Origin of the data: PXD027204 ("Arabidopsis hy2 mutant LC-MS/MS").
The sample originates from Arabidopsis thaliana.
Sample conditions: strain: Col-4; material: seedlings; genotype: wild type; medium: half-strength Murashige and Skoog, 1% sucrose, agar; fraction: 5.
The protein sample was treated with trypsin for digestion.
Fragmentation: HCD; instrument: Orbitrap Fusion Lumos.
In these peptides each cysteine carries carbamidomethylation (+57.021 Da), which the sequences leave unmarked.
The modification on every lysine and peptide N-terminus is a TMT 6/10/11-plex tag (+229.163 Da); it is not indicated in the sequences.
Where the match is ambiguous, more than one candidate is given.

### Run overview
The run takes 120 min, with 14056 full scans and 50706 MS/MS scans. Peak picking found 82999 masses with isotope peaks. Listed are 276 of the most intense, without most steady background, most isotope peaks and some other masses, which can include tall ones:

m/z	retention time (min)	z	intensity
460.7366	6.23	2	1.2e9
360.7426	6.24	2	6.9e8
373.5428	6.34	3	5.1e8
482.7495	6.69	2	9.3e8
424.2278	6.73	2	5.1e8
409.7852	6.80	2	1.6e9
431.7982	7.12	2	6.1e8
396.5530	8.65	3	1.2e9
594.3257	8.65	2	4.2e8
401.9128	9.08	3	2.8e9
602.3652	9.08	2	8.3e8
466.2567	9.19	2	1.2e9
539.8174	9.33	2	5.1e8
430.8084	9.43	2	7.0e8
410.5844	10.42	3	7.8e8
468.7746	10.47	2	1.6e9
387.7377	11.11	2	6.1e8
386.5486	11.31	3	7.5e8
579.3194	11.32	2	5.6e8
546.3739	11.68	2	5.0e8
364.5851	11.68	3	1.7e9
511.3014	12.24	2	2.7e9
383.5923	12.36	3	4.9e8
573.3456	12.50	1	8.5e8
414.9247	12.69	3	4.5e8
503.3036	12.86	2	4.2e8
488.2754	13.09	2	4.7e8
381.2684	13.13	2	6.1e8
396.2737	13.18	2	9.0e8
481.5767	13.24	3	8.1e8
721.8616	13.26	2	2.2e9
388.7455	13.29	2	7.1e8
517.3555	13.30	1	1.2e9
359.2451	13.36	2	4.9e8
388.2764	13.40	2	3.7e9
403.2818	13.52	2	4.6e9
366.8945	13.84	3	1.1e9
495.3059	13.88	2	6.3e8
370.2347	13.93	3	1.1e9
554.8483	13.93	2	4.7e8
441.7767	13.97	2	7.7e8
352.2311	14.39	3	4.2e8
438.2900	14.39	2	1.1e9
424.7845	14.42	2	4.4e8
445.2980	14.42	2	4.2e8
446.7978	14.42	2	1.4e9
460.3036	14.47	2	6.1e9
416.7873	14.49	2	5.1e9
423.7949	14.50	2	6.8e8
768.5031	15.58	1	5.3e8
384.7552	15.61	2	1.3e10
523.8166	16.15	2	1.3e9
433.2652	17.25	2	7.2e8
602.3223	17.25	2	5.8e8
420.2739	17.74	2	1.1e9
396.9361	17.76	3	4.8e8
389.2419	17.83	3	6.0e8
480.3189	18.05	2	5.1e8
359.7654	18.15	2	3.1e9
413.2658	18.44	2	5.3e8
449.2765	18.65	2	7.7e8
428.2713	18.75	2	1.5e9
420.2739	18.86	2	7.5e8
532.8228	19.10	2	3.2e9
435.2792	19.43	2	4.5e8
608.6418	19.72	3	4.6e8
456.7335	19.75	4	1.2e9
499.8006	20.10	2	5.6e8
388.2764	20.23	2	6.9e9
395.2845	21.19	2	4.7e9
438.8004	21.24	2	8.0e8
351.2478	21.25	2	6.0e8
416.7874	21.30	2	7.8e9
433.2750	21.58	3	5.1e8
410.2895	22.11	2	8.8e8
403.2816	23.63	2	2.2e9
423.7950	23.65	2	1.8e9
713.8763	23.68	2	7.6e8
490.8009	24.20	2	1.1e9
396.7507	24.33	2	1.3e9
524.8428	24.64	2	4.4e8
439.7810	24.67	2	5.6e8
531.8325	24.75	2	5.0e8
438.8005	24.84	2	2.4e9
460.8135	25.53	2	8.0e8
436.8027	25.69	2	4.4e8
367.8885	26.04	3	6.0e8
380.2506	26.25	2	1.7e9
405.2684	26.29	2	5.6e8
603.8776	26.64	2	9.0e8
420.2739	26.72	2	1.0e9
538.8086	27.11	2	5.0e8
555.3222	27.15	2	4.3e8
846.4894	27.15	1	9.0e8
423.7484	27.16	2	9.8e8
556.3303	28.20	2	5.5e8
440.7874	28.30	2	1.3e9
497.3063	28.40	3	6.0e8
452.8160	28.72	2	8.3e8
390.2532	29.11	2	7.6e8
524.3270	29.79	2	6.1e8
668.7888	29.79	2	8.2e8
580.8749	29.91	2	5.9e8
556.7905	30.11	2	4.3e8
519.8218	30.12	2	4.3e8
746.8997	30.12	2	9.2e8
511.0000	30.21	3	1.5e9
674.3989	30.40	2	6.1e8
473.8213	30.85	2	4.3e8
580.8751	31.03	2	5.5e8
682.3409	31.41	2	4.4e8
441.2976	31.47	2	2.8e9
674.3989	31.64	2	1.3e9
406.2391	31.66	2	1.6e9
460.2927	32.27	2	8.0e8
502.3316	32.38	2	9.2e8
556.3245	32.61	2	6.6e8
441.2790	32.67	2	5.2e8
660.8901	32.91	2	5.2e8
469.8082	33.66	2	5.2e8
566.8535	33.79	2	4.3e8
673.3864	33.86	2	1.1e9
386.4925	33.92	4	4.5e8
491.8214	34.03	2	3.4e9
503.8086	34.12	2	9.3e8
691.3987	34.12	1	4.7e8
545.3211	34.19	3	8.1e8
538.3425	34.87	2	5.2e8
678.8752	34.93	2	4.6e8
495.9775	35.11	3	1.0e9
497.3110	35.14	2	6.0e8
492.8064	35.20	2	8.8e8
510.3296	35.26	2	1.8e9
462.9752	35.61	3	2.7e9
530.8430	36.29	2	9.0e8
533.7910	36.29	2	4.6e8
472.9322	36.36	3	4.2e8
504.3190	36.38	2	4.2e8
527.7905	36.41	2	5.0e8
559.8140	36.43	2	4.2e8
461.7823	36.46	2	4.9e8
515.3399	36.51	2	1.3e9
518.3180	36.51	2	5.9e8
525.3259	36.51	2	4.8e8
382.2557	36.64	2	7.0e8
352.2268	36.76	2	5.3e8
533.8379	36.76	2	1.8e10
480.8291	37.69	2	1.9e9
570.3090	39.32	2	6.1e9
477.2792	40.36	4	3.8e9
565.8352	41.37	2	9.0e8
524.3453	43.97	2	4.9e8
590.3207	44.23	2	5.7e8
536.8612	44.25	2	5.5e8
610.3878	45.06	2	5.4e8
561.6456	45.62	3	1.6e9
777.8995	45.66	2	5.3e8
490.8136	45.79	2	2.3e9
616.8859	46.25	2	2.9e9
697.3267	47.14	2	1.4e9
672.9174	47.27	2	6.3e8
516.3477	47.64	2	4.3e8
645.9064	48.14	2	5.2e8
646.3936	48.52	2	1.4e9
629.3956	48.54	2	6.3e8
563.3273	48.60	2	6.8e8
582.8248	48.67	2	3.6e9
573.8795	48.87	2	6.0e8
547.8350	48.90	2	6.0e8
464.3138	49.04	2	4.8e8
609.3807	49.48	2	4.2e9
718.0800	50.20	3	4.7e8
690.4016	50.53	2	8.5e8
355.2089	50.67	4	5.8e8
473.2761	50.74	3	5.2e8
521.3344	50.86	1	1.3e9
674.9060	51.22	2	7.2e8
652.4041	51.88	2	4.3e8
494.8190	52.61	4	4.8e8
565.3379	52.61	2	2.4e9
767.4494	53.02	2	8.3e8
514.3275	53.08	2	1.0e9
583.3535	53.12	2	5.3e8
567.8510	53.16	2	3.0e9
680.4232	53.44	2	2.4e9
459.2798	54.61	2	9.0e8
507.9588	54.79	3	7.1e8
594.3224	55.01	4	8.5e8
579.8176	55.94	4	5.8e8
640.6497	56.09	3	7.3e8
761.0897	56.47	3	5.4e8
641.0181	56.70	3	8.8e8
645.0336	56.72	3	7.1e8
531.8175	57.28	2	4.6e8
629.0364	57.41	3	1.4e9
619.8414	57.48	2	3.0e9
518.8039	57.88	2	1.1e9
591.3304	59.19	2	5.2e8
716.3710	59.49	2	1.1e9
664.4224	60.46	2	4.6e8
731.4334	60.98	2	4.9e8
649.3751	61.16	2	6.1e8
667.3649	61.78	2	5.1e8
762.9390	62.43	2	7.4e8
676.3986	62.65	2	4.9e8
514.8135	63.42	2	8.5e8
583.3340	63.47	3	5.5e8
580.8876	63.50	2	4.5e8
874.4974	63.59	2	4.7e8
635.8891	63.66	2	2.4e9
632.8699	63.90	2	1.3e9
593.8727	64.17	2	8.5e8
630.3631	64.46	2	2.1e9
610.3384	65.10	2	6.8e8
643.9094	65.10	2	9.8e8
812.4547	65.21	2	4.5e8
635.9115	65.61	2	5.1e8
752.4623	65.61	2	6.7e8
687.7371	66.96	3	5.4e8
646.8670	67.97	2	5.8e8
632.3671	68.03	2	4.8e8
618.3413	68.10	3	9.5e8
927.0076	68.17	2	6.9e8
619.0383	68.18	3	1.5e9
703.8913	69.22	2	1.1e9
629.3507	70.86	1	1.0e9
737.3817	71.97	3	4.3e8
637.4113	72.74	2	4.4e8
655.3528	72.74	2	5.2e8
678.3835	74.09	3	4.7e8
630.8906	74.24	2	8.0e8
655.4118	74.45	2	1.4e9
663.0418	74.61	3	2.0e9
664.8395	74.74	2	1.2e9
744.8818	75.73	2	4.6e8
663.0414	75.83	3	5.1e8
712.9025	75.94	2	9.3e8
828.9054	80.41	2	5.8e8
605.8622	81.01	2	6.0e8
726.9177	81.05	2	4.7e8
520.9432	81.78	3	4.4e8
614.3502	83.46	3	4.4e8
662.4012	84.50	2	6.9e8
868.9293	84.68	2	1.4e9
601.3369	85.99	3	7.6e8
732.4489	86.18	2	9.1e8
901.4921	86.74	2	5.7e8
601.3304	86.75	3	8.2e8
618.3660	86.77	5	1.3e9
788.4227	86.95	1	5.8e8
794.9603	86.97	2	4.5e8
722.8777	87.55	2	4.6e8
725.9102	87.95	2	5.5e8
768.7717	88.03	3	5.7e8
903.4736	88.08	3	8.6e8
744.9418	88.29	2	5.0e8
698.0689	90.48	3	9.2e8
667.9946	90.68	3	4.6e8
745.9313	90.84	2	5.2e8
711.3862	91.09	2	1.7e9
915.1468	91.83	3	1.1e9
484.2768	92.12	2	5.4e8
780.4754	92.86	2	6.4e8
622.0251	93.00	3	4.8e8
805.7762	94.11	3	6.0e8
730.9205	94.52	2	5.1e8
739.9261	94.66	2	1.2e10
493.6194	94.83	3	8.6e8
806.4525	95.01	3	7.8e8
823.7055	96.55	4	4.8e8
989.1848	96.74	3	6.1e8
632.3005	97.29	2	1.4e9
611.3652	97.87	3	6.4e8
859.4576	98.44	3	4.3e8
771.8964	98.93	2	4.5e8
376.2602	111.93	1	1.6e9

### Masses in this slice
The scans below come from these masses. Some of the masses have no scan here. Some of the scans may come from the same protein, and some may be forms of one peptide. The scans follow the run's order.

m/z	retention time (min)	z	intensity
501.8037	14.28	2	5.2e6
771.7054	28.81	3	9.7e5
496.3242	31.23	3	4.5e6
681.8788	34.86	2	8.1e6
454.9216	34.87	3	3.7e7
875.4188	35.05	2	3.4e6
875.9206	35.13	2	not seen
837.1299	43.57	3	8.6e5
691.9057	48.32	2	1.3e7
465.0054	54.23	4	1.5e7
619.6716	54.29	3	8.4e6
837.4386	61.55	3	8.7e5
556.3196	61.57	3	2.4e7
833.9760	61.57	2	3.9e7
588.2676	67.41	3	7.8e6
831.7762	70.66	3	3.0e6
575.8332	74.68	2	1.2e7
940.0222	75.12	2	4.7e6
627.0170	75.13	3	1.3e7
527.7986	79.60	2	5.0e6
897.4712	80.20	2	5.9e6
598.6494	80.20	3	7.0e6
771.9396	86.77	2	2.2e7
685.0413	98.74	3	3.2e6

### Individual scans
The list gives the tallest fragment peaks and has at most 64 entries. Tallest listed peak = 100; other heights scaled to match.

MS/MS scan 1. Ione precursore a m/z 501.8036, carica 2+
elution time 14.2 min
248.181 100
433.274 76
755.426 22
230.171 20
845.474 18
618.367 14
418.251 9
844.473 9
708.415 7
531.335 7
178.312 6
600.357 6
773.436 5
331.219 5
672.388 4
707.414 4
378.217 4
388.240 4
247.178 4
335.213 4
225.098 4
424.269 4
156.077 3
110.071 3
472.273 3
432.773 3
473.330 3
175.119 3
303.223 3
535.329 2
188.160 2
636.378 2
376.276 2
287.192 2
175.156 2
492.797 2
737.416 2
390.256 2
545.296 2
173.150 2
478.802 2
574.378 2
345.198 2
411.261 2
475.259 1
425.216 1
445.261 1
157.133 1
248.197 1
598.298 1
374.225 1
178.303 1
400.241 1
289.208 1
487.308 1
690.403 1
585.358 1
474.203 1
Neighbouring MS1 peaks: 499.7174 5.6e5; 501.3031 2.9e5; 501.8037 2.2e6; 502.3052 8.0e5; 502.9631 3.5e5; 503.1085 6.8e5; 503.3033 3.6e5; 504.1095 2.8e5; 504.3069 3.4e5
Fragment ions: 175.119 [y1 +R], 331.219 [y2 +R], 418.251 [y3 +S], 531.335 [y4 +L], 287.192 [b1 +G], 472.273 [b3 +GQ], 585.358 [b4 +L], 672.388 [b5 +S], 400.241 [y3-18], 492.797 [prec-18^2], 230.171 [intact tag]
Assignment: GGQLSRR (confidence 70%)
Protein: PHD-finger and DNA binding domain-containing protein (At5g12400, F4K0Y2), if the peptide is right

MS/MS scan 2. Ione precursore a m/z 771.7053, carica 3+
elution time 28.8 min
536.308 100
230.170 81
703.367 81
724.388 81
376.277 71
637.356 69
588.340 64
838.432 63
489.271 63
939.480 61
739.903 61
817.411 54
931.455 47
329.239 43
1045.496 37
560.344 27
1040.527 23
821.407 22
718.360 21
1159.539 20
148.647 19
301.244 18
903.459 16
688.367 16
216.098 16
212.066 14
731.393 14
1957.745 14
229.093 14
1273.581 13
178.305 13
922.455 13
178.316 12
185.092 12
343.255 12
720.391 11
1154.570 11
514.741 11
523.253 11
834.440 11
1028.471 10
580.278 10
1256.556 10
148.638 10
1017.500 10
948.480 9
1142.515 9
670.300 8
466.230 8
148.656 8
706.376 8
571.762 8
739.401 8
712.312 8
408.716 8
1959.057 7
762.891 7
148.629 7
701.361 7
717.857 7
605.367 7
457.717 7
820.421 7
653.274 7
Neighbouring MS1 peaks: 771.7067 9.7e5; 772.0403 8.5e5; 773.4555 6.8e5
Fragment ions: 376.277 [y1 +K], 536.308 [y2 +C], 637.356 [y3 +T], 724.388 [y4 +S], 838.432 [y5 +N], 939.480 [y6 +T], 1040.527 [y7 +T], 1154.570 [y8 +N], 329.239 [b1 +V], 489.271 [b2 +C], 588.340 [b3 +V], 703.367 [b4 +D], 817.411 [b5 +N], 931.455 [b6 +N], 1045.496 [b7 +N], 1159.539 [b8 +N], 1273.581 [b9 +N], 706.376 [y4-18], 820.421 [y5-18], 821.407 [y5-17], 922.455 [y6-17], 1028.471 [b7-17], 1142.515 [b8-17], 1256.556 [b9-17], 301.244 [a1], 560.344 [a3], 903.459 [a6], 1017.500 [a7], 216.098 [internal NT], 229.093 [internal NN], 230.170 [intact tag]
Assignment: VCVDNNNNNTTNSTCK (confidence 99%)
Protein: hypothetical protein (At1g21830, A0A5S9VFS9)

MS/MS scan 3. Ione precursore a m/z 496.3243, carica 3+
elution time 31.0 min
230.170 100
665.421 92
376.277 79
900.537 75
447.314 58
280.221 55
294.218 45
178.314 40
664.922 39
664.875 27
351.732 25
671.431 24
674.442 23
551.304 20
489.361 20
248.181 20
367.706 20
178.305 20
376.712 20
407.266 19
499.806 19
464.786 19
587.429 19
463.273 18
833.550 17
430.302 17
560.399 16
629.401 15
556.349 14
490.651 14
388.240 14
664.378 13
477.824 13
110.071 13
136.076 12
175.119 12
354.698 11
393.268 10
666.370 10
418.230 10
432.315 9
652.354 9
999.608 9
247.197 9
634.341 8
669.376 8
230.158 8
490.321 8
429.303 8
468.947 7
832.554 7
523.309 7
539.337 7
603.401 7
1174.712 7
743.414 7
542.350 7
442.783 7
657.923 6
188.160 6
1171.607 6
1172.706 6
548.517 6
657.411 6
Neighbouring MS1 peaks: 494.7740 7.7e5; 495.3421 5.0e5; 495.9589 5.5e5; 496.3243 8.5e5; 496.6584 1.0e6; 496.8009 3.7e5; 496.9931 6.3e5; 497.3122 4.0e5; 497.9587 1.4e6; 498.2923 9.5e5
Fragment ions: 376.277 [y1 +K], 489.361 [y2 +I], 603.401 [y3 +N], 674.442 [y4 +A], 900.537 [y6 +PE], 587.429 [b1 +K], 294.218 [b1^2], 407.266 [b3^2 +PE], 442.783 [b4^2 +A], 499.806 [b5^2 +N], 556.349 [b6^2 +I], 657.411 [y4-17], 490.321 [prec-18^3], 490.651 [prec-17^3], 230.170 [intact tag]
Assignment: KPEANIK (confidence 99%)
Protein: hypothetical protein (AN1_LOCUS21945, A0A654G0L5)

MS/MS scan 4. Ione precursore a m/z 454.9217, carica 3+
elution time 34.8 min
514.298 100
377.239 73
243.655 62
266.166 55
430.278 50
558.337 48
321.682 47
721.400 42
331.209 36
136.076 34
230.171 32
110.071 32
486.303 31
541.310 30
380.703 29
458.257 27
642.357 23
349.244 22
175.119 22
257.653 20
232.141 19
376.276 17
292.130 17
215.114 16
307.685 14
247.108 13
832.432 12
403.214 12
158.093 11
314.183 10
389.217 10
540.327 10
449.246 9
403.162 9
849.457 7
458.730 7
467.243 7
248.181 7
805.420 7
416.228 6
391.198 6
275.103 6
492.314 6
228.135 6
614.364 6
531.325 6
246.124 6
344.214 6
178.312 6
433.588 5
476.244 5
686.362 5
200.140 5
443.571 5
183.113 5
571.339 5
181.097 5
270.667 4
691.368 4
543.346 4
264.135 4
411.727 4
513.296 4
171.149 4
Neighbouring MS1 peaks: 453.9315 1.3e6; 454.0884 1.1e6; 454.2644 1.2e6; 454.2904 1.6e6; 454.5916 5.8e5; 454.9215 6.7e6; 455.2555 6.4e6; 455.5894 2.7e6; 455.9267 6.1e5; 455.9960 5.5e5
Fragment ions: 175.119 [y1 +R], 232.141 [y2 +G], 331.209 [y3 +V], 430.278 [y4 +V], 558.337 [y5 +Q], 721.400 [y6 +Y], 849.457 [y7 +Q], 377.239 [b1 +F], 514.298 [b2 +H], 257.653 [b2^2], 642.357 [b3 +Q], 321.682 [b3^2], 805.420 [b4 +Y], 403.214 [b4^2], 467.243 [b5^2 +Q], 158.093 [y1-17], 215.114 [y2-17], 314.183 [y3-17], 541.310 [y5-17], 832.432 [y7-17], 458.730 [b5-17^2], 349.244 [a1], 486.303 [a2], 614.364 [a3], 449.246 [prec-17^3], 200.140 [internal QV-28], 228.135 [internal QV], 264.135 [internal QY-28], 292.130 [internal QY], 391.198 [internal YQV], 110.071 [H immonium], 136.076 [Y immonium], 230.171 [intact tag]
Assignment: FHQYQVVGR (confidence 99%)
Protein: Large ribosomal subunit protein eL20x (RPL18AC, Q9LUD4) (or a close relative)

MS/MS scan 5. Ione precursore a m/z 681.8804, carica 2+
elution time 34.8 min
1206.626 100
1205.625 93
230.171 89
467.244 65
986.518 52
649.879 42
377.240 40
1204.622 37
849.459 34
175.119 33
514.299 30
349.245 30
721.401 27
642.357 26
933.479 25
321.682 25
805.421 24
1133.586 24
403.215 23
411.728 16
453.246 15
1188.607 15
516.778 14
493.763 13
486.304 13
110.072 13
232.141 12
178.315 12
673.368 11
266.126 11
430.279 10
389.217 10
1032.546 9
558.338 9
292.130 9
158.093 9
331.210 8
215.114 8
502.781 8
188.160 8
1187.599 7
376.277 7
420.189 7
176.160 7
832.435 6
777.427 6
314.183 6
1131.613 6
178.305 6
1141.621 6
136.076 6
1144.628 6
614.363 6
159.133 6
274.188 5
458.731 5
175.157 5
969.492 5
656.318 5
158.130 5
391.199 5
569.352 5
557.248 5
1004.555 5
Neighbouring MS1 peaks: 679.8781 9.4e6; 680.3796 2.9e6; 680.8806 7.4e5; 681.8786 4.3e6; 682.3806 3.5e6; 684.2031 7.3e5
The same neutral mass as scan 4, in a different charge state and at about the same time. Shared peaks include scan 4's b5^2, y1, y2, y3, y4, y5, y6 and y7.
Fragment ions: 175.119 [y1 +R], 232.141 [y2 +G], 331.210 [y3 +V], 430.279 [y4 +V], 558.338 [y5 +Q], 721.401 [y6 +Y], 849.459 [y7 +Q], 986.518 [y8 +H], 493.763 [y8^2], 377.240 [b1 +F], 514.299 [b2 +H], 642.357 [b3 +Q], 805.421 [b4 +Y], 403.215 [b4^2], 933.479 [b5 +Q], 467.244 [b5^2], 1032.546 [b6 +V], 516.778 [b6^2], 1131.613 [b7 +V], 158.093 [y1-17], 215.114 [y2-17], 314.183 [y3-17], 832.435 [y7-17], 969.492 [y8-17], 458.731 [b5-17^2], 349.245 [a1], 486.304 [a2], 614.363 [a3], 777.427 [a4], 1004.555 [a6], 673.368 [prec-17^2], 266.126 [internal HQ], 292.130 [internal QY], 391.199 [internal YQV], 420.189 [internal QYQ], 557.248 [internal HQYQ], 110.072 [H immonium], 136.076 [Y immonium], 230.171 [intact tag]
Assignment: FHQYQVVGR (confidence 99%)
Protein: Large ribosomal subunit protein eL20x (RPL18AC, Q9LUD4) (or a close relative)

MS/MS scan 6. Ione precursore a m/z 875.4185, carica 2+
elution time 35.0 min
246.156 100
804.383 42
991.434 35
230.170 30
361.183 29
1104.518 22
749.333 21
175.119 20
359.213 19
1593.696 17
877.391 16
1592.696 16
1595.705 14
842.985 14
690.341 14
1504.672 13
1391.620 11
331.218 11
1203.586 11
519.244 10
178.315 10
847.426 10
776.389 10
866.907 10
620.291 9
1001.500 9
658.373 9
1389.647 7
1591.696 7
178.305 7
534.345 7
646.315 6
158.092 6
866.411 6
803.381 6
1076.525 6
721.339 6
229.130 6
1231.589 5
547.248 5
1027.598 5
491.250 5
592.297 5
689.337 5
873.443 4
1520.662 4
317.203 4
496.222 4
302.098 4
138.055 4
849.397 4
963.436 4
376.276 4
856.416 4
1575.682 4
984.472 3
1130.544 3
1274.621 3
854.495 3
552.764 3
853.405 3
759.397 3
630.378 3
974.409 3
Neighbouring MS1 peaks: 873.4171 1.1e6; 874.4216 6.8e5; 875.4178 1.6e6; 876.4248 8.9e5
Fragment ions: 175.119 [y1 +R], 246.156 [y2 +A], 361.183 [y3 +D], 547.248 [y5 +AD], 646.315 [y6 +V], 759.397 [y7 +L], 873.443 [y8 +N], 1001.500 [y9 +Q], 1130.544 [y10 +E], 1231.589 [y11 +T], 1391.620 [y12 +C], 359.213 [b1 +E], 519.244 [b2 +C], 620.291 [b3 +T], 749.333 [b4 +E], 877.391 [b5 +Q], 991.434 [b6 +N], 1104.518 [b7 +L], 1203.586 [b8 +V], 1274.621 [b9 +A], 1389.647 [b10 +D], 1504.672 [b11 +D], 158.092 [y1-17], 229.130 [y2-17], 856.416 [y8-17], 984.472 [y9-17], 974.409 [b6-17], 331.218 [a1], 491.250 [a2], 592.297 [a3], 721.339 [a4], 849.397 [a5], 963.436 [a6], 1076.525 [a7], 866.411 [prec-18^2], 866.907 [prec-17^2], 302.098 [internal ADD], 230.170 [intact tag]
Assignment: ECTEQNLVADDAR (confidence 99%)
Protein: Protein WVD2-like 2 (WDL2, Q9ASW8)

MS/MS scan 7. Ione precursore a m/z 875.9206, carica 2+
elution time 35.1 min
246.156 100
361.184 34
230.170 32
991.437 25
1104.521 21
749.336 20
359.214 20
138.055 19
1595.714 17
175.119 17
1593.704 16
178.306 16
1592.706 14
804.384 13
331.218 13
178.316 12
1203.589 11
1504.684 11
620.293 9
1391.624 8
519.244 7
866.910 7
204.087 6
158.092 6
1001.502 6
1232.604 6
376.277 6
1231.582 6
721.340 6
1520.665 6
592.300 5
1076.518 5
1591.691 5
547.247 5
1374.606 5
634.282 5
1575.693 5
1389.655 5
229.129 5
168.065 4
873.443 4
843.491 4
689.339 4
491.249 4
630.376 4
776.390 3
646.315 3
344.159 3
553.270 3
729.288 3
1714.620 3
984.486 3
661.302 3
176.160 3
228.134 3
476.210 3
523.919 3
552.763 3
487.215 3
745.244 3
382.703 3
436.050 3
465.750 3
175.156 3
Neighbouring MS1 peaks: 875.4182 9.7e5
Fragment ions: 175.119 [y1 +R], 246.156 [y2 +A], 361.184 [y3 +D], 476.210 [y4 +D], 547.247 [y5 +A], 646.315 [y6 +V], 873.443 [y8 +NL], 1001.502 [y9 +Q], 1231.582 [y11 +TE], 1391.624 [y12 +C], 359.214 [b1 +E], 519.244 [b2 +C], 620.293 [b3 +T], 749.336 [b4 +E], 991.437 [b6 +QN], 1104.521 [b7 +L], 1203.589 [b8 +V], 1389.655 [b10 +AD], 1504.684 [b11 +D], 158.092 [y1-17], 229.129 [y2-17], 344.159 [y3-17], 1374.606 [y12-17], 331.218 [a1], 491.249 [a2], 592.300 [a3], 721.340 [a4], 1076.518 [a7], 866.910 [prec-17^2], 228.134 [internal NL], 230.170 [intact tag]
Assignment: ECTEQNLVADDAR picked at isotope +1 (confidence 99%)
Protein: Protein WVD2-like 2 (WDL2, Q9ASW8)

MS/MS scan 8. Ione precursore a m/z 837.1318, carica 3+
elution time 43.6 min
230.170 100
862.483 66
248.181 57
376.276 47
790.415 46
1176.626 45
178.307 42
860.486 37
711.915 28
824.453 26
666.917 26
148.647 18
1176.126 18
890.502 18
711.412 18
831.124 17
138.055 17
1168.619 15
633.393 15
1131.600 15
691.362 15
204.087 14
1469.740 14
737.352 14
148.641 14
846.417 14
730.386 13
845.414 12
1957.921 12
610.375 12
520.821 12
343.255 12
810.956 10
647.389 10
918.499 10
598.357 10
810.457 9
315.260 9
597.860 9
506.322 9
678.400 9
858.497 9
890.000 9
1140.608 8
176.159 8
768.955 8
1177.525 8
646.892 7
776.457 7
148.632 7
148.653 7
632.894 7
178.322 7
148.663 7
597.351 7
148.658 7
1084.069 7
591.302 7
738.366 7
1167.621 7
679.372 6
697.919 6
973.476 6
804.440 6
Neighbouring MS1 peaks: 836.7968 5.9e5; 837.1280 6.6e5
Fragment ions: none made
Assignment: unidentified

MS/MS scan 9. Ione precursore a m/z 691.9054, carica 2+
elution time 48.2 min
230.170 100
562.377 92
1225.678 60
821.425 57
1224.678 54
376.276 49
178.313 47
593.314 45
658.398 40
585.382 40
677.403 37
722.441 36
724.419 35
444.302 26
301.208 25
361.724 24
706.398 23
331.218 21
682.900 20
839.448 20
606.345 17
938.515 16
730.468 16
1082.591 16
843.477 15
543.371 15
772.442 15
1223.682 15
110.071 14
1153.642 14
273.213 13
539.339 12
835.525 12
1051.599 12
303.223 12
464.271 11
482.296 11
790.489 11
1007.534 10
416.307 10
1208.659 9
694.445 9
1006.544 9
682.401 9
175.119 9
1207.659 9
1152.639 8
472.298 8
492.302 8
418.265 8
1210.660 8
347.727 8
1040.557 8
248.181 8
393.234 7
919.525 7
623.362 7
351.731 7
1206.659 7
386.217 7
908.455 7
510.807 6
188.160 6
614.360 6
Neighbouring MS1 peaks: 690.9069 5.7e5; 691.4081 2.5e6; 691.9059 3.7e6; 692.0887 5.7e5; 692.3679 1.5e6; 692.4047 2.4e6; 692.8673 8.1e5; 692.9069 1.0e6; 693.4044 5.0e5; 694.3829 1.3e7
Fragment ions: 376.276 [y1 +K], 562.377 [y3 +SV], 677.403 [y4 +N[Deamidated]], 790.489 [y5 +L], 919.525 [y6 +E], 1082.591 [y7 +Y], 301.208 [b1 +A], 464.271 [b2 +Y], 593.314 [b3 +E], 706.398 [b4 +L], 821.425 [b5 +N[Deamidated]], 908.455 [b6 +S], 1007.534 [b7 +V], 273.213 [a1], 682.900 [prec-18^2], 230.170 [intact tag]
Assignment: AYELN[Deamidated]SVK (confidence 45%) / AYEIN[Deamidated]SVK (confidence 45%)
Protein: hypothetical protein (AT9943_LOCUS17223, A0A7G2F2E7)

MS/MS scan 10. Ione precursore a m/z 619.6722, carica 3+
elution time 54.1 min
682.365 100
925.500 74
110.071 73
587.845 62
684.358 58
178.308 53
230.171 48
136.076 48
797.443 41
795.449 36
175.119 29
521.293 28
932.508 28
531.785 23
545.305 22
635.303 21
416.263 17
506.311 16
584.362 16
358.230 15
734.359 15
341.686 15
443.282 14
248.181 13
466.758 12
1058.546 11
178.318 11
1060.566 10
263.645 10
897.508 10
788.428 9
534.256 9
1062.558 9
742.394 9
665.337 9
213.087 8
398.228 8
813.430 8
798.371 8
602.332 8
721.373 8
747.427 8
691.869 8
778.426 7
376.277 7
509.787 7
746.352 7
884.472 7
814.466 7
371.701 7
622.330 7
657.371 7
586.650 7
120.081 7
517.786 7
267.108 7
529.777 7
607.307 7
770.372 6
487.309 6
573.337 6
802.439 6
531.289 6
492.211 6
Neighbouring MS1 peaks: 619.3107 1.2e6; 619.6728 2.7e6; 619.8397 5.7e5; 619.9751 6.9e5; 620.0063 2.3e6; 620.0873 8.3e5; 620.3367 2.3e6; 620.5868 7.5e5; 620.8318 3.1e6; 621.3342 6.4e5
Fragment ions: 175.119 [y1 +R], 416.263 [y3 +LQ], 545.305 [y4 +E], 682.365 [y5 +H], 341.686 [y5^2], 795.449 [y6 +I], 398.228 [y6^2], 932.508 [y7 +H], 466.758 [y7^2], 1060.566 [y8 +Q], 358.230 [b1 +Q], 521.293 [b2 +Y], 684.358 [b3 +Y], 797.443 [b4 +L], 925.500 [b5 +Q], 1062.558 [b6 +H], 531.785 [b6^2], 721.373 [b9^2 +IHE], 665.337 [y5-17], 778.426 [y6-17], 897.508 [a5], 267.108 [internal HE], 110.071 [H immonium], 136.076 [Y immonium], 230.171 [intact tag]
Assignment: QYYLQHIHELQR (confidence 99%)
Protein: 26S proteasome regulatory subunit 8 homolog A (RPT6A, Q9C5U3)

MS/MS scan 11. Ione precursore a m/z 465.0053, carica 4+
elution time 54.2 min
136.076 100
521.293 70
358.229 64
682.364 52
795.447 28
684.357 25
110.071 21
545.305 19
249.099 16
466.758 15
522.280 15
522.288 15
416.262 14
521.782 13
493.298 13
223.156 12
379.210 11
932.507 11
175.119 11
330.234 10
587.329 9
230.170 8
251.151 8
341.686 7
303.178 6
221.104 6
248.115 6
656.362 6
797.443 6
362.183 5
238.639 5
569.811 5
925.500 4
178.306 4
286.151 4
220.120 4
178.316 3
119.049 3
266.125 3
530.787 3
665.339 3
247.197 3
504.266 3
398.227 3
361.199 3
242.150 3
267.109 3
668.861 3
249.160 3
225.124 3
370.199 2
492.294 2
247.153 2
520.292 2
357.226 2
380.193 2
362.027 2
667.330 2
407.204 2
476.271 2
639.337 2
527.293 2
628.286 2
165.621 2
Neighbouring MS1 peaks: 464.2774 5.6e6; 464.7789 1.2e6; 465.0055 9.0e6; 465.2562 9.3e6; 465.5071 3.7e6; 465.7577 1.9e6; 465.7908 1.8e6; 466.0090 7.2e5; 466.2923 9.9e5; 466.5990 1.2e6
The same neutral mass as scan 10, in a different charge state and at about the same time. Shared peaks include scan 10's y3, y4, y5, y5^2, y6, y6^2, y7 and y7^2.
Fragment ions: 175.119 [y1 +R], 303.178 [y2 +Q], 416.262 [y3 +L], 545.305 [y4 +E], 682.364 [y5 +H], 341.686 [y5^2], 795.447 [y6 +I], 398.227 [y6^2], 932.507 [y7 +H], 466.758 [y7^2], 530.787 [y8^2 +Q], 587.329 [y9^2 +L], 668.861 [y10^2 +Y], 358.229 [b1 +Q], 521.293 [b2 +Y], 684.357 [b3 +Y], 797.443 [b4 +L], 925.500 [b5 +Q], 286.151 [y2-17], 527.293 [y4-18], 665.339 [y5-17], 521.782 [y8-18^2], 504.266 [b2-17], 667.330 [b3-17], 330.234 [a1], 493.298 [a2], 656.362 [a3], 223.156 [internal HI-28], 242.150 [internal LQ], 249.099 [internal HE-18], 251.151 [internal HI], 266.125 [internal QH], 267.109 [internal HE], 362.183 [internal IHE-18], 379.210 [internal LQH], 380.193 [internal IHE], 492.294 [internal LQHI], 110.071 [H immonium], 136.076 [Y immonium], 230.170 [intact tag], 522.280 [y8-18^2 iso1], 522.288 [y8-18^2 iso1]
Assignment: QYYLQHIHELQR (confidence 99%)
Protein: 26S proteasome regulatory subunit 8 homolog A (RPT6A, Q9C5U3)

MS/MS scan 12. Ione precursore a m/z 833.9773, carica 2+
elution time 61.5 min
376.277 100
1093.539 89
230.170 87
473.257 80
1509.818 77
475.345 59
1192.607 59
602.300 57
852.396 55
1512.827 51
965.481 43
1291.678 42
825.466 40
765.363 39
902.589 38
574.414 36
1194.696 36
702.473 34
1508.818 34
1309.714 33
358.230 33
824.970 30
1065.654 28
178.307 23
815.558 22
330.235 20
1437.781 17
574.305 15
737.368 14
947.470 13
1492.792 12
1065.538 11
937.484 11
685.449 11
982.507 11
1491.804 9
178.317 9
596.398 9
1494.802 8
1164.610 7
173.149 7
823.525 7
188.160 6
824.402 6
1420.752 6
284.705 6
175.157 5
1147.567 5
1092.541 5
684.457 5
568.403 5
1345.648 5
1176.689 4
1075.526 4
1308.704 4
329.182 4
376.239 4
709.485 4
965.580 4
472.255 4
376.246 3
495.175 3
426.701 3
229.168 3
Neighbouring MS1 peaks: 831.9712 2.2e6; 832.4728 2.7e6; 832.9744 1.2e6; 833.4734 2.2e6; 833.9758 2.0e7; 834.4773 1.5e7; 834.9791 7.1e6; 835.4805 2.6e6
Fragment ions: 376.277 [y1 +K], 475.345 [y2 +V], 574.414 [y3 +V], 702.473 [y4 +Q], 815.558 [y5 +L], 902.589 [y6 +S], 1065.654 [y7 +Y], 1194.696 [y8 +E], 1309.714 [y9 +D], 358.230 [b1 +Q], 473.257 [b2 +D], 602.300 [b3 +E], 765.363 [b4 +Y], 852.396 [b5 +S], 965.481 [b6 +L], 1093.539 [b7 +Q], 1192.607 [b8 +V], 1291.678 [b9 +V], 685.449 [y4-17], 1176.689 [y8-18], 947.470 [b6-18], 1075.526 [b7-18], 330.235 [a1], 574.305 [a3], 737.368 [a4], 824.402 [a5], 937.484 [a6], 1065.538 [a7], 1164.610 [a8], 824.970 [prec-18^2], 825.466 [prec-17^2], 329.182 [internal SLQ], 495.175 [internal DEYS], 230.170 [intact tag]
Assignment: QDEYSLQVVK (confidence 99%)
Protein: hypothetical protein (AT9943_LOCUS17223, A0A7G2F2E7)

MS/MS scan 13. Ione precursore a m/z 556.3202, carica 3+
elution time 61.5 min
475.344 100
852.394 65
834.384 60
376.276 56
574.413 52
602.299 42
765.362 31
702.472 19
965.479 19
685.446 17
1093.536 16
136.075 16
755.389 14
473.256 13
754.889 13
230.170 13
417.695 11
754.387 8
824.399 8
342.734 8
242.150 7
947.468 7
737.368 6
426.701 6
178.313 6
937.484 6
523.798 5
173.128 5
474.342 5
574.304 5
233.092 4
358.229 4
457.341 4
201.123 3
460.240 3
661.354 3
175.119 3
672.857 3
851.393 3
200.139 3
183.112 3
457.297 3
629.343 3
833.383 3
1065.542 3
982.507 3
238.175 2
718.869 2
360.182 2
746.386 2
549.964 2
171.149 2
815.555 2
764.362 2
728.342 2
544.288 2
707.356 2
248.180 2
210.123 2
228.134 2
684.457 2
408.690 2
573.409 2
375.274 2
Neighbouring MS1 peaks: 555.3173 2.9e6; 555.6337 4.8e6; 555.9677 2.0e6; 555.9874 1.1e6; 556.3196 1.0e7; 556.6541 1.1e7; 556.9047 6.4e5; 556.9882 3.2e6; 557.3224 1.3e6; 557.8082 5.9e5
Same neutral mass as scan 12, at another charge and at about the same time. Shared peaks include scan 12's b5, b6, b7, y1, y2, y3, y4 and y5.
Fragment ions: 376.276 [y1 +K], 475.344 [y2 +V], 238.175 [y2^2], 574.413 [y3 +V], 702.472 [y4 +Q], 815.555 [y5 +L], 358.229 [b1 +Q], 473.256 [b2 +D], 602.299 [b3 +E], 765.362 [b4 +Y], 852.394 [b5 +S], 965.479 [b6 +L], 1093.536 [b7 +Q], 684.457 [y4-18], 685.446 [y4-17], 834.384 [b5-18], 947.468 [b6-18], 574.304 [a3], 737.368 [a4], 824.399 [a5], 937.484 [a6], 1065.542 [a7], 173.128 [internal SL-28], 183.112 [internal SL-18], 200.139 [internal QV-28], 201.123 [internal SL], 228.134 [internal QV], 242.150 [internal LQ], 136.075 [Y immonium], 230.170 [intact tag]
Assignment: QDEYSLQVVK (confidence 99%)
Protein: hypothetical protein (AT9943_LOCUS17223, A0A7G2F2E7)

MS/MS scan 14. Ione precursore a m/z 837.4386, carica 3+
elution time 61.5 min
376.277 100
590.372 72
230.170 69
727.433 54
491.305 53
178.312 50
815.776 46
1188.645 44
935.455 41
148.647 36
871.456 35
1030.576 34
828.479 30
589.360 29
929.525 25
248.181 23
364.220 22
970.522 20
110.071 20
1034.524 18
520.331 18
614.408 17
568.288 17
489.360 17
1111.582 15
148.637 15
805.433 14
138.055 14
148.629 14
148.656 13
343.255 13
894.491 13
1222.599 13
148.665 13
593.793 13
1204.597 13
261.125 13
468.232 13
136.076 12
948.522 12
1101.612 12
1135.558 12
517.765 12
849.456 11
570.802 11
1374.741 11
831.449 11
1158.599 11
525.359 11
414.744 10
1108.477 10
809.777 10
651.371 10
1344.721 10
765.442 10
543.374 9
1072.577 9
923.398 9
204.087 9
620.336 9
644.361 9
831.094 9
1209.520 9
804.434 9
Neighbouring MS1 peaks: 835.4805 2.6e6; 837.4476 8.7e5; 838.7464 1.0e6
Fragment ions: 376.277 [y1 +K], 491.305 [y2 +D], 590.372 [y3 +V], 727.433 [y4 +H], 364.220 [y4^2], 828.479 [y5 +T], 414.744 [y5^2], 929.525 [y6 +T], 1030.576 [y7 +T], 1101.612 [y8 +A], 1188.645 [y9 +S], 644.361 [y10^2 +V], 1374.741 [y11 +S], 589.360 [b3 +M[Oxidation]LV], 935.455 [b6 +GCE], 1034.524 [b7 +V], 1222.599 [b9 +TS], 525.359 [b3-64], 871.456 [b6-64], 970.522 [b7-64], 1158.599 [b9-64], 1204.597 [b9-18], 815.776 [prec-64^3], 110.071 [H immonium], 230.170 [intact tag]
Assignment: M[Oxidation]LVGCEVTSVSATTTHVDK picked at isotope +1 (confidence 99%)
Protein: NAD(P)-binding Rossmann-fold superfamily protein (At3g20790, A0A384L043)

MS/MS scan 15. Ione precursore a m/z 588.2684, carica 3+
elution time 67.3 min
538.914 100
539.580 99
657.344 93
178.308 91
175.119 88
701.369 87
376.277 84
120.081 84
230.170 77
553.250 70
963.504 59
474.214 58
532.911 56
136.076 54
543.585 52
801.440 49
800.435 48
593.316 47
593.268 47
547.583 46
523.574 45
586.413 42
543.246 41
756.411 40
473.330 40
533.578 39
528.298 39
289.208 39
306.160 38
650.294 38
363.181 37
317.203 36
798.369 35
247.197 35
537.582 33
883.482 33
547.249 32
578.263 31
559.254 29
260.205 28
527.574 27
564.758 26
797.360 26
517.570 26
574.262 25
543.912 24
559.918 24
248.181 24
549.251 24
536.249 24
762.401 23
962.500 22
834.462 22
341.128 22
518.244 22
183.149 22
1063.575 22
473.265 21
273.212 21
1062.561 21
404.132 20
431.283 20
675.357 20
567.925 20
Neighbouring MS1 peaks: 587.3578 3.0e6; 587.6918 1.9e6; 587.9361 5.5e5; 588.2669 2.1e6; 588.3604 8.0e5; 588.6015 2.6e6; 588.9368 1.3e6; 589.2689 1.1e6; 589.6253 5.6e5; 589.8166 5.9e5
Fragment ions: none made
Assignment: no confident match

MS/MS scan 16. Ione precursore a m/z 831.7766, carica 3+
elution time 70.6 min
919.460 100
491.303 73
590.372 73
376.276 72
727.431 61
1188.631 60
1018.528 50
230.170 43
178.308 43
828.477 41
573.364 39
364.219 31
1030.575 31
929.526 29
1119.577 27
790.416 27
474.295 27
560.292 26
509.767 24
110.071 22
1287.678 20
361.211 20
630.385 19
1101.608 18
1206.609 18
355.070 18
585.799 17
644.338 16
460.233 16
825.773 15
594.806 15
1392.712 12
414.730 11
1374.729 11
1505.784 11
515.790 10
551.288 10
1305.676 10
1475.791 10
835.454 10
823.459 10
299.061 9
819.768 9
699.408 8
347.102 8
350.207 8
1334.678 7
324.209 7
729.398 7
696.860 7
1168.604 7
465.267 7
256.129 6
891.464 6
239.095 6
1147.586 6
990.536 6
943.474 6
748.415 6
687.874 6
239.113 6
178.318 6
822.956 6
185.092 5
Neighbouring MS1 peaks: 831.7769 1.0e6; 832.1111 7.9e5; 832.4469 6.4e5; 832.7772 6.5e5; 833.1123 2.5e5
Fragment ions: 376.276 [y1 +K], 491.303 [y2 +D], 590.372 [y3 +V], 727.431 [y4 +H], 364.219 [y4^2], 828.477 [y5 +T], 929.526 [y6 +T], 465.267 [y6^2], 1030.575 [y7 +T], 515.790 [y7^2], 1101.608 [y8 +A], 687.874 [y11^2 +SVS], 1475.791 [y12 +T], 361.211 [b1 +M], 474.295 [b2 +L], 573.364 [b3 +V], 630.385 [b4 +G], 790.416 [b5 +C], 919.460 [b6 +E], 1018.528 [b7 +V], 1119.577 [b8 +T], 1206.609 [b9 +S], 1305.676 [b10 +V], 1392.712 [b11 +S], 729.398 [y12-18^2], 943.474 [b16-18^2], 891.464 [a6], 990.536 [a7], 825.773 [prec-18^3], 239.113 [internal TH], 347.102 [internal GCE], 110.071 [H immonium], 230.170 [intact tag]
Assignment: MLVGCEVTSVSATTTHVDK (confidence 99%)
Protein: NAD(P)-binding Rossmann-fold superfamily protein (At3g20790, A0A384L043)

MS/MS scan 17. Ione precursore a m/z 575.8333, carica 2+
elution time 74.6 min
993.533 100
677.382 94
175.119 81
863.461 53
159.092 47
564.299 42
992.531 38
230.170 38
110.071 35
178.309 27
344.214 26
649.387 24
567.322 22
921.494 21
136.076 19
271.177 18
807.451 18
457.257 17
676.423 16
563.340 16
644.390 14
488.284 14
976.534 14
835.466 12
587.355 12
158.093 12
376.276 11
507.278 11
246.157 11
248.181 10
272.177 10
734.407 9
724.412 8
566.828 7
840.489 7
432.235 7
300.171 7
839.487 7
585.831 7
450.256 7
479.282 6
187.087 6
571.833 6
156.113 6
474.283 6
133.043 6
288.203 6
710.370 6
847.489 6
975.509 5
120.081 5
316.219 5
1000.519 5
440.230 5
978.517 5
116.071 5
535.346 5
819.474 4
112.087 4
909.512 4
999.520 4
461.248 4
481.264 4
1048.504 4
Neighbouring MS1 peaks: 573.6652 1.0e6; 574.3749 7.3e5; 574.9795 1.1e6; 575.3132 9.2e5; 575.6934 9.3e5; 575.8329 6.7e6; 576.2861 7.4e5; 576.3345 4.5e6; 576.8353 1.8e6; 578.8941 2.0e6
Fragment ions: 175.119 [y1 +R], 288.203 [y2 +L], 474.283 [y3 +W], 644.390 [y5 +GI], 807.451 [y6 +Y], 344.214 [b1 +N], 507.278 [b2 +Y], 564.299 [b3 +G], 677.382 [b4 +I], 863.461 [b5 +W], 158.093 [y1-17], 271.177 [y2-17], 457.257 [y3-17], 316.219 [a1], 479.282 [a2], 649.387 [a4], 835.466 [a5], 566.828 [prec-18^2], 567.322 [prec-17^2], 272.177 [internal IW-28], 300.171 [internal IW], 112.087 [R-17 immonium], 136.076 [Y immonium], 159.092 [W immonium], 230.170 [intact tag]
Assignment: NYGIWLR (confidence 99%)
Protein: Large ribosomal subunit protein eL20x (RPL18AC, Q9LUD4)
Probable co-eluting peptide: YGILYCHVIEAR [z=3] - 246.157 [y2], 450.256 [b2], 488.284 [y4], 563.340 [b3], 587.355 [y5], 676.423 [b4], 724.412 [y6], 839.487 [b5], 999.520 [b6]

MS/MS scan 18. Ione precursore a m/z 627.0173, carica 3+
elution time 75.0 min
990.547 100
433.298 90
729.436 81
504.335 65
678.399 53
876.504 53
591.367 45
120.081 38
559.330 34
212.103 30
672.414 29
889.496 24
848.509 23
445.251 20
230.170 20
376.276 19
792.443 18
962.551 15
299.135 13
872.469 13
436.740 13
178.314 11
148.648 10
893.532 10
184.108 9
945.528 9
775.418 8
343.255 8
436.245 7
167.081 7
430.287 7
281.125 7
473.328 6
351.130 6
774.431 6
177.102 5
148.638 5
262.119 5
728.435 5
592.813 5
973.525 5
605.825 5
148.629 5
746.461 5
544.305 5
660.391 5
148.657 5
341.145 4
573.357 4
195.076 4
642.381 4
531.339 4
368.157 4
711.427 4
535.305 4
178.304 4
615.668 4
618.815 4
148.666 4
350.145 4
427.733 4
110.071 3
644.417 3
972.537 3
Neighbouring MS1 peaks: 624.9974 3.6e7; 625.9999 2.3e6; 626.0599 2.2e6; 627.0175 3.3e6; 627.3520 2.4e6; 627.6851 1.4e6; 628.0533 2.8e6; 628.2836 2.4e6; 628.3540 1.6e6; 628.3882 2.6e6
Fragment ions: 376.276 [y1 +K], 433.298 [y2 +G], 504.335 [y3 +A], 591.367 [y4 +S], 678.399 [y5 +S], 792.443 [y6 +N], 889.496 [y7 +P], 445.251 [y7^2], 343.255 [b1 +L], 430.287 [b2 +S], 559.330 [b3 +E], 672.414 [b4 +L], 729.436 [b5 +G], 876.504 [b6 +F], 990.547 [b7 +N], 573.357 [y4-18], 660.391 [y5-18], 774.431 [y6-18], 775.418 [y6-17], 872.469 [y7-17], 436.245 [y7-18^2], 436.740 [y7-17^2], 711.427 [b5-18], 972.537 [b7-18], 973.525 [b7-17], 531.339 [a3], 644.417 [a4], 848.509 [a6], 962.551 [a7], 184.108 [internal NP-28], 212.103 [internal NP], 262.119 [internal FN], 281.125 [internal PNS-18], 299.135 [internal PNS], 120.081 [F immonium], 230.170 [intact tag]
Assignment: LSELGFNPNSSAGK (confidence 99%)
Protein: L-ascorbate peroxidase 3 (APX3, Q42564)

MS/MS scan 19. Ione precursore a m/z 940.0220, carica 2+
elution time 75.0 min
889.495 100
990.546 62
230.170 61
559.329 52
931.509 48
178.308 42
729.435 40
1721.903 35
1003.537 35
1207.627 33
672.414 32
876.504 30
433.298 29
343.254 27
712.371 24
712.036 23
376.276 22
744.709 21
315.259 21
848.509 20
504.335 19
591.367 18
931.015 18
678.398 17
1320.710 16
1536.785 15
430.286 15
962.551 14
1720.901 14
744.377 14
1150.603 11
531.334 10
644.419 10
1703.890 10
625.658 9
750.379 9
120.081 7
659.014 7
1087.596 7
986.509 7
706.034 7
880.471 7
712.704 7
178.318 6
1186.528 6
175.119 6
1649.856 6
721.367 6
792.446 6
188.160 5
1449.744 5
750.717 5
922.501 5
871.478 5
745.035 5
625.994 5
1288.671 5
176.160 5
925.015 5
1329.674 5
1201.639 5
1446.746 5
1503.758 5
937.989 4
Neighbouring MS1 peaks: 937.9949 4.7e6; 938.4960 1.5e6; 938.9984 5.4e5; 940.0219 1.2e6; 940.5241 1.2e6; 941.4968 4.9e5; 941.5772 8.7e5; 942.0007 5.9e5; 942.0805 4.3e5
Same neutral mass as scan 18, at another charge and at about the same time. Recurring here: that scan's b7, y1, y2, y3, y4, y5, y6 and y7.
Fragment ions: 376.276 [y1 +K], 433.298 [y2 +G], 504.335 [y3 +A], 591.367 [y4 +S], 678.398 [y5 +S], 792.446 [y6 +N], 889.495 [y7 +P], 1003.537 [y8 +N], 1150.603 [y9 +F], 1207.627 [y10 +G], 1320.710 [y11 +L], 1449.744 [y12 +E], 1536.785 [y13 +S], 343.254 [b1 +L], 430.286 [b2 +S], 559.329 [b3 +E], 672.414 [b4 +L], 729.435 [b5 +G], 876.504 [b6 +F], 990.546 [b7 +N], 1087.596 [b8 +P], 1201.639 [b9 +N], 1288.671 [b10 +S], 1446.746 [b12 +SA], 1503.758 [b13 +G], 871.478 [y7-18], 986.509 [y8-17], 315.259 [a1], 531.334 [a3], 644.419 [a4], 848.509 [a6], 962.551 [a7], 931.015 [prec-18^2], 931.509 [prec-17^2], 120.081 [F immonium], 230.170 [intact tag]
Assignment: LSELGFNPNSSAGK (confidence 99%)
Protein: L-ascorbate peroxidase 3 (APX3, Q42564)

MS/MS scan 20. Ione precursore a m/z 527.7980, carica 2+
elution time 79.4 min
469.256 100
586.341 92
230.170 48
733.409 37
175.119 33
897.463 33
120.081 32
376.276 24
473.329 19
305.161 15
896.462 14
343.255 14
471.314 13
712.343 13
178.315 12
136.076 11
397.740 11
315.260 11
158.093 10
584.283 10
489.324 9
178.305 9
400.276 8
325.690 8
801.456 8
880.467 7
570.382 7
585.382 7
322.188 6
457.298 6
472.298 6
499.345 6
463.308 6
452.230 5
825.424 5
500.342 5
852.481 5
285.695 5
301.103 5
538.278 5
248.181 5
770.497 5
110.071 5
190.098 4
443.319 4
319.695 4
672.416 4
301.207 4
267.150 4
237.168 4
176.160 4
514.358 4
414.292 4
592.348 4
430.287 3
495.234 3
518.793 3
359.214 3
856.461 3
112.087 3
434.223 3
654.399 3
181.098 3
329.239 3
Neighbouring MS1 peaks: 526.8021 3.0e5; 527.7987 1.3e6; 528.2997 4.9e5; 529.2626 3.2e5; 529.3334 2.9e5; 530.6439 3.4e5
Fragment ions: 175.119 [y1 +R], 322.188 [y2 +F], 469.256 [y3 +F], 584.283 [y4 +D], 712.343 [y6 +GA], 343.255 [b1 +L], 400.276 [b2 +G], 471.314 [b3 +A], 586.341 [b4 +D], 733.409 [b5 +F], 158.093 [y1-17], 305.161 [y2-17], 452.230 [y3-17], 315.260 [a1], 443.319 [a3], 518.793 [prec-18^2], 112.087 [R-17 immonium], 120.081 [F immonium], 230.170 [intact tag]
Assignment: LGADFFR (confidence 99%)
Protein: Probable 3-hydroxyisobutyryl-CoA hydrolase 3 (At2g30660, Q6NMB0)

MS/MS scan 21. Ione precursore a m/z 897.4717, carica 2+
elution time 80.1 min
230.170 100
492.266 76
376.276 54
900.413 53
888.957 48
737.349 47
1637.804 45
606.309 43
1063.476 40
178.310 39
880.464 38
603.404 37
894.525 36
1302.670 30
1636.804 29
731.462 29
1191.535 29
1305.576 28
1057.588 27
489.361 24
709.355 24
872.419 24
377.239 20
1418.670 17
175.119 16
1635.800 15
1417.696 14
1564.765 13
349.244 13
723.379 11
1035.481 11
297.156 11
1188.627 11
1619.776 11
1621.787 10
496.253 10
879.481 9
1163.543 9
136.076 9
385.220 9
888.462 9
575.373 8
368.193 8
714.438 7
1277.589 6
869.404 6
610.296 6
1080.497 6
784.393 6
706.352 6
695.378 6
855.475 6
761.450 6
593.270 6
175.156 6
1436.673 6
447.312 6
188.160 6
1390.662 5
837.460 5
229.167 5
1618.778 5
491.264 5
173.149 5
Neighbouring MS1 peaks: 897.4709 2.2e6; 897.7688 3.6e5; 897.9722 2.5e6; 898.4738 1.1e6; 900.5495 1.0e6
Fragment ions: 376.276 [y1 +K], 489.361 [y2 +L], 603.404 [y3 +N], 731.462 [y4 +Q], 894.525 [y5 +Y], 1057.588 [y6 +Y], 1188.627 [y7 +M], 1302.670 [y8 +N], 1417.696 [y9 +D], 709.355 [y9^2], 377.239 [b1 +F], 492.266 [b2 +D], 606.309 [b3 +N], 737.349 [b4 +M], 900.413 [b5 +Y], 1063.476 [b6 +Y], 1191.535 [b7 +Q], 1305.576 [b8 +N], 1418.670 [b9 +L], 714.438 [y4-17], 349.244 [a1], 872.419 [a5], 1035.481 [a6], 1163.543 [a7], 1277.589 [a8], 1390.662 [a9], 888.462 [prec-18^2], 888.957 [prec-17^2], 136.076 [Y immonium], 230.170 [intact tag]
Assignment: FDNMYYQNLK (confidence 99%)
Protein: Peroxidase 31 (PER31, Q9LHA7)

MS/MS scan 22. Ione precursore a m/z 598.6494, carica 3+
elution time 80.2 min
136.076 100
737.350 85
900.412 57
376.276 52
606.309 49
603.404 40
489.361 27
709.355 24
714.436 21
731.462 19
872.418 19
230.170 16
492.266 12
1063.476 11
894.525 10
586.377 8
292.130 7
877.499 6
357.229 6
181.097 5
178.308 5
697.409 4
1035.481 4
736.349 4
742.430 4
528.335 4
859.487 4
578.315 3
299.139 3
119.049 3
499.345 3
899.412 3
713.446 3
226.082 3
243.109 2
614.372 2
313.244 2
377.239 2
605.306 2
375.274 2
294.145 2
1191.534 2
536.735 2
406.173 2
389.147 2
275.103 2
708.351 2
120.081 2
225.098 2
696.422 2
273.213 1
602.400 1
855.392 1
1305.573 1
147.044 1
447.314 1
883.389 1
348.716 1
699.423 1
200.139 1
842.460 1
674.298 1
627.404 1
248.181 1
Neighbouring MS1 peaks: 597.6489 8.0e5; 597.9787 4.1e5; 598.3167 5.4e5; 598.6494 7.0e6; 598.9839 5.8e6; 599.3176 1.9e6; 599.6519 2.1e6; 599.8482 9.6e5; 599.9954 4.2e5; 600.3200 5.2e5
Same neutral mass as scan 21, at another charge and at about the same time. Shared peaks include scan 21's b7, b8, y1, y2, y3, y4, y5 and y9^2.
Fragment ions: 376.276 [y1 +K], 489.361 [y2 +L], 603.404 [y3 +N], 731.462 [y4 +Q], 894.525 [y5 +Y], 709.355 [y9^2], 377.239 [b1 +F], 492.266 [b2 +D], 606.309 [b3 +N], 737.350 [b4 +M], 900.412 [b5 +Y], 1063.476 [b6 +Y], 1191.534 [b7 +Q], 1305.573 [b8 +N], 586.377 [y3-17], 713.446 [y4-18], 714.436 [y4-17], 877.499 [y5-17], 883.389 [b5-17], 578.315 [a3], 872.418 [a5], 1035.481 [a6], 243.109 [internal QN], 292.130 [internal YQ], 406.173 [internal YQN], 120.081 [F immonium], 136.076 [Y immonium], 230.170 [intact tag]
Assignment: FDNMYYQNLK (confidence 99%)
Protein: Peroxidase 31 (PER31, Q9LHA7)

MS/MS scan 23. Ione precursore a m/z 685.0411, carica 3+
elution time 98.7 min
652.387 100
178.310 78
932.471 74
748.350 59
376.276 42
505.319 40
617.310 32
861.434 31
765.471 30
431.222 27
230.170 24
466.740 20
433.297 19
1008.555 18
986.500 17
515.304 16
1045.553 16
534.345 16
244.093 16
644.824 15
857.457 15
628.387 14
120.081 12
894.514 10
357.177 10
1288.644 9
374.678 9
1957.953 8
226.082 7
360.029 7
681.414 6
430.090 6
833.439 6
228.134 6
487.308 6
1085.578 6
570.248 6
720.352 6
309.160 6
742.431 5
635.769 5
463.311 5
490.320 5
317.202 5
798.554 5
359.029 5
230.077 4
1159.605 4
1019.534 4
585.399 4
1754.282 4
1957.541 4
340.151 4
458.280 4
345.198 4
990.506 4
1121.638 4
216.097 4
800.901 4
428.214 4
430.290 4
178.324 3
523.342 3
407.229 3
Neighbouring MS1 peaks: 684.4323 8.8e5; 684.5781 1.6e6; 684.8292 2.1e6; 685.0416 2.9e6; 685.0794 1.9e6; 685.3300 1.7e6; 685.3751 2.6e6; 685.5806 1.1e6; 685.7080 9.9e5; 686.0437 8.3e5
Fragment ions: 376.276 [y1 +K], 505.319 [y2 +E], 652.387 [y3 +F], 765.471 [y4 +I], 894.514 [y5 +E], 1008.555 [y6 +N], 1121.638 [y7 +I], 317.202 [b1 +S], 617.310 [b4 +N[Deamidated]GQ], 748.350 [b5 +M], 861.434 [b6 +L], 932.471 [b7 +A], 1045.553 [b8 +I], 1159.605 [b9 +N], 1288.644 [b10 +E], 487.308 [y2-18], 720.352 [a5], 833.439 [a6], 216.097 [internal NE-28], 226.082 [internal NE-18], 228.134 [internal IN], 244.093 [internal NE], 357.177 [internal INE], 428.214 [internal AINE], 120.081 [F immonium], 230.170 [intact tag]
Assignment: SN[Deamidated]GQMLAINEIFEK (confidence 95%)
Protein: Large ribosomal subunit protein eL20x (RPL18AC, Q9LUD4) (or a close relative)

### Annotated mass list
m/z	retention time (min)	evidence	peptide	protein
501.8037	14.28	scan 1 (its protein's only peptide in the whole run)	GGQLSRR (uncertain)	PHD-finger and DNA binding domain-containing protein (F4K0Y2), if the peptide is right (rests on one peptide)
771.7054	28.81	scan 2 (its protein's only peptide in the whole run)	VCVDNNNNNTTNSTCK	hypothetical protein (A0A5S9VFS9) (rests on one peptide)
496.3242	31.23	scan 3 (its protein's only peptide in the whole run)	KPEANIK	hypothetical protein (A0A654G0L5) (rests on one peptide)
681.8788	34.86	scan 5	FHQYQVVGR	RPL18AC (or a close relative)
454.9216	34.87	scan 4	FHQYQVVGR	RPL18AC (or a close relative)
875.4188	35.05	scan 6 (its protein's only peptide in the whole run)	ECTEQNLVADDAR	WDL2 (rests on one peptide)
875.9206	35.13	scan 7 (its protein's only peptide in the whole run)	ECTEQNLVADDAR picked at isotope +1	WDL2 (rests on one peptide)
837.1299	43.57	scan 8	no label	-
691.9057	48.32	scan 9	AYELN[Deamidated]SVK (I or L uncertain)	hypothetical protein (A0A7G2F2E7)
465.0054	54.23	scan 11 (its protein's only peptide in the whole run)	QYYLQHIHELQR	RPT6A (rests on one peptide)
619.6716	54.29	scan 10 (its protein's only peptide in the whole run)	QYYLQHIHELQR	RPT6A (rests on one peptide)
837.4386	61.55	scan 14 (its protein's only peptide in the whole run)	M[Oxidation]LVGCEVTSVSATTTHVDK picked at isotope +1	NAD(P)-binding Rossmann-fold superfamily protein (A0A384L043) (rests on one peptide)
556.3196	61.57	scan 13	QDEYSLQVVK	hypothetical protein (A0A7G2F2E7)
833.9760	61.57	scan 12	QDEYSLQVVK	hypothetical protein (A0A7G2F2E7)
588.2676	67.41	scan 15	no label	-
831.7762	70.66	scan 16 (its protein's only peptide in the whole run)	MLVGCEVTSVSATTTHVDK	NAD(P)-binding Rossmann-fold superfamily protein (A0A384L043) (rests on one peptide)
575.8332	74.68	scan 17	NYGIWLR	RPL18AC
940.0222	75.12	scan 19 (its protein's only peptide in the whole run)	LSELGFNPNSSAGK	APX3 (rests on one peptide)
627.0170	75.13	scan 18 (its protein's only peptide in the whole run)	LSELGFNPNSSAGK	APX3 (rests on one peptide)
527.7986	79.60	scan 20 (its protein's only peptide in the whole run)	LGADFFR	At2g30660 (rests on one peptide)
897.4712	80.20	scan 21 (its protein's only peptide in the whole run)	FDNMYYQNLK	PER31 (rests on one peptide)
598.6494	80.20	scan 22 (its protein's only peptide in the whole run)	FDNMYYQNLK	PER31 (rests on one peptide)
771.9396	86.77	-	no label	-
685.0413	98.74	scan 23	SN[Deamidated]GQMLAINEIFEK	RPL18AC (or a close relative)

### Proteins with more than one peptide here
- Scans 4, 5, 17 and 23: 3 peptides of Large ribosomal subunit protein eL20x (RPL18AC, Q9LUD4). These scans cover residues 6-14, 56-69 and 76-82 of its 178 residues. 2 of the peptides could also come from a close relative.
- Scans 9, 12 and 13: 2 peptides of hypothetical protein (AT9943_LOCUS17223, A0A7G2F2E7). These scans cover residues 141-150 and 320-327 of its 348 residues.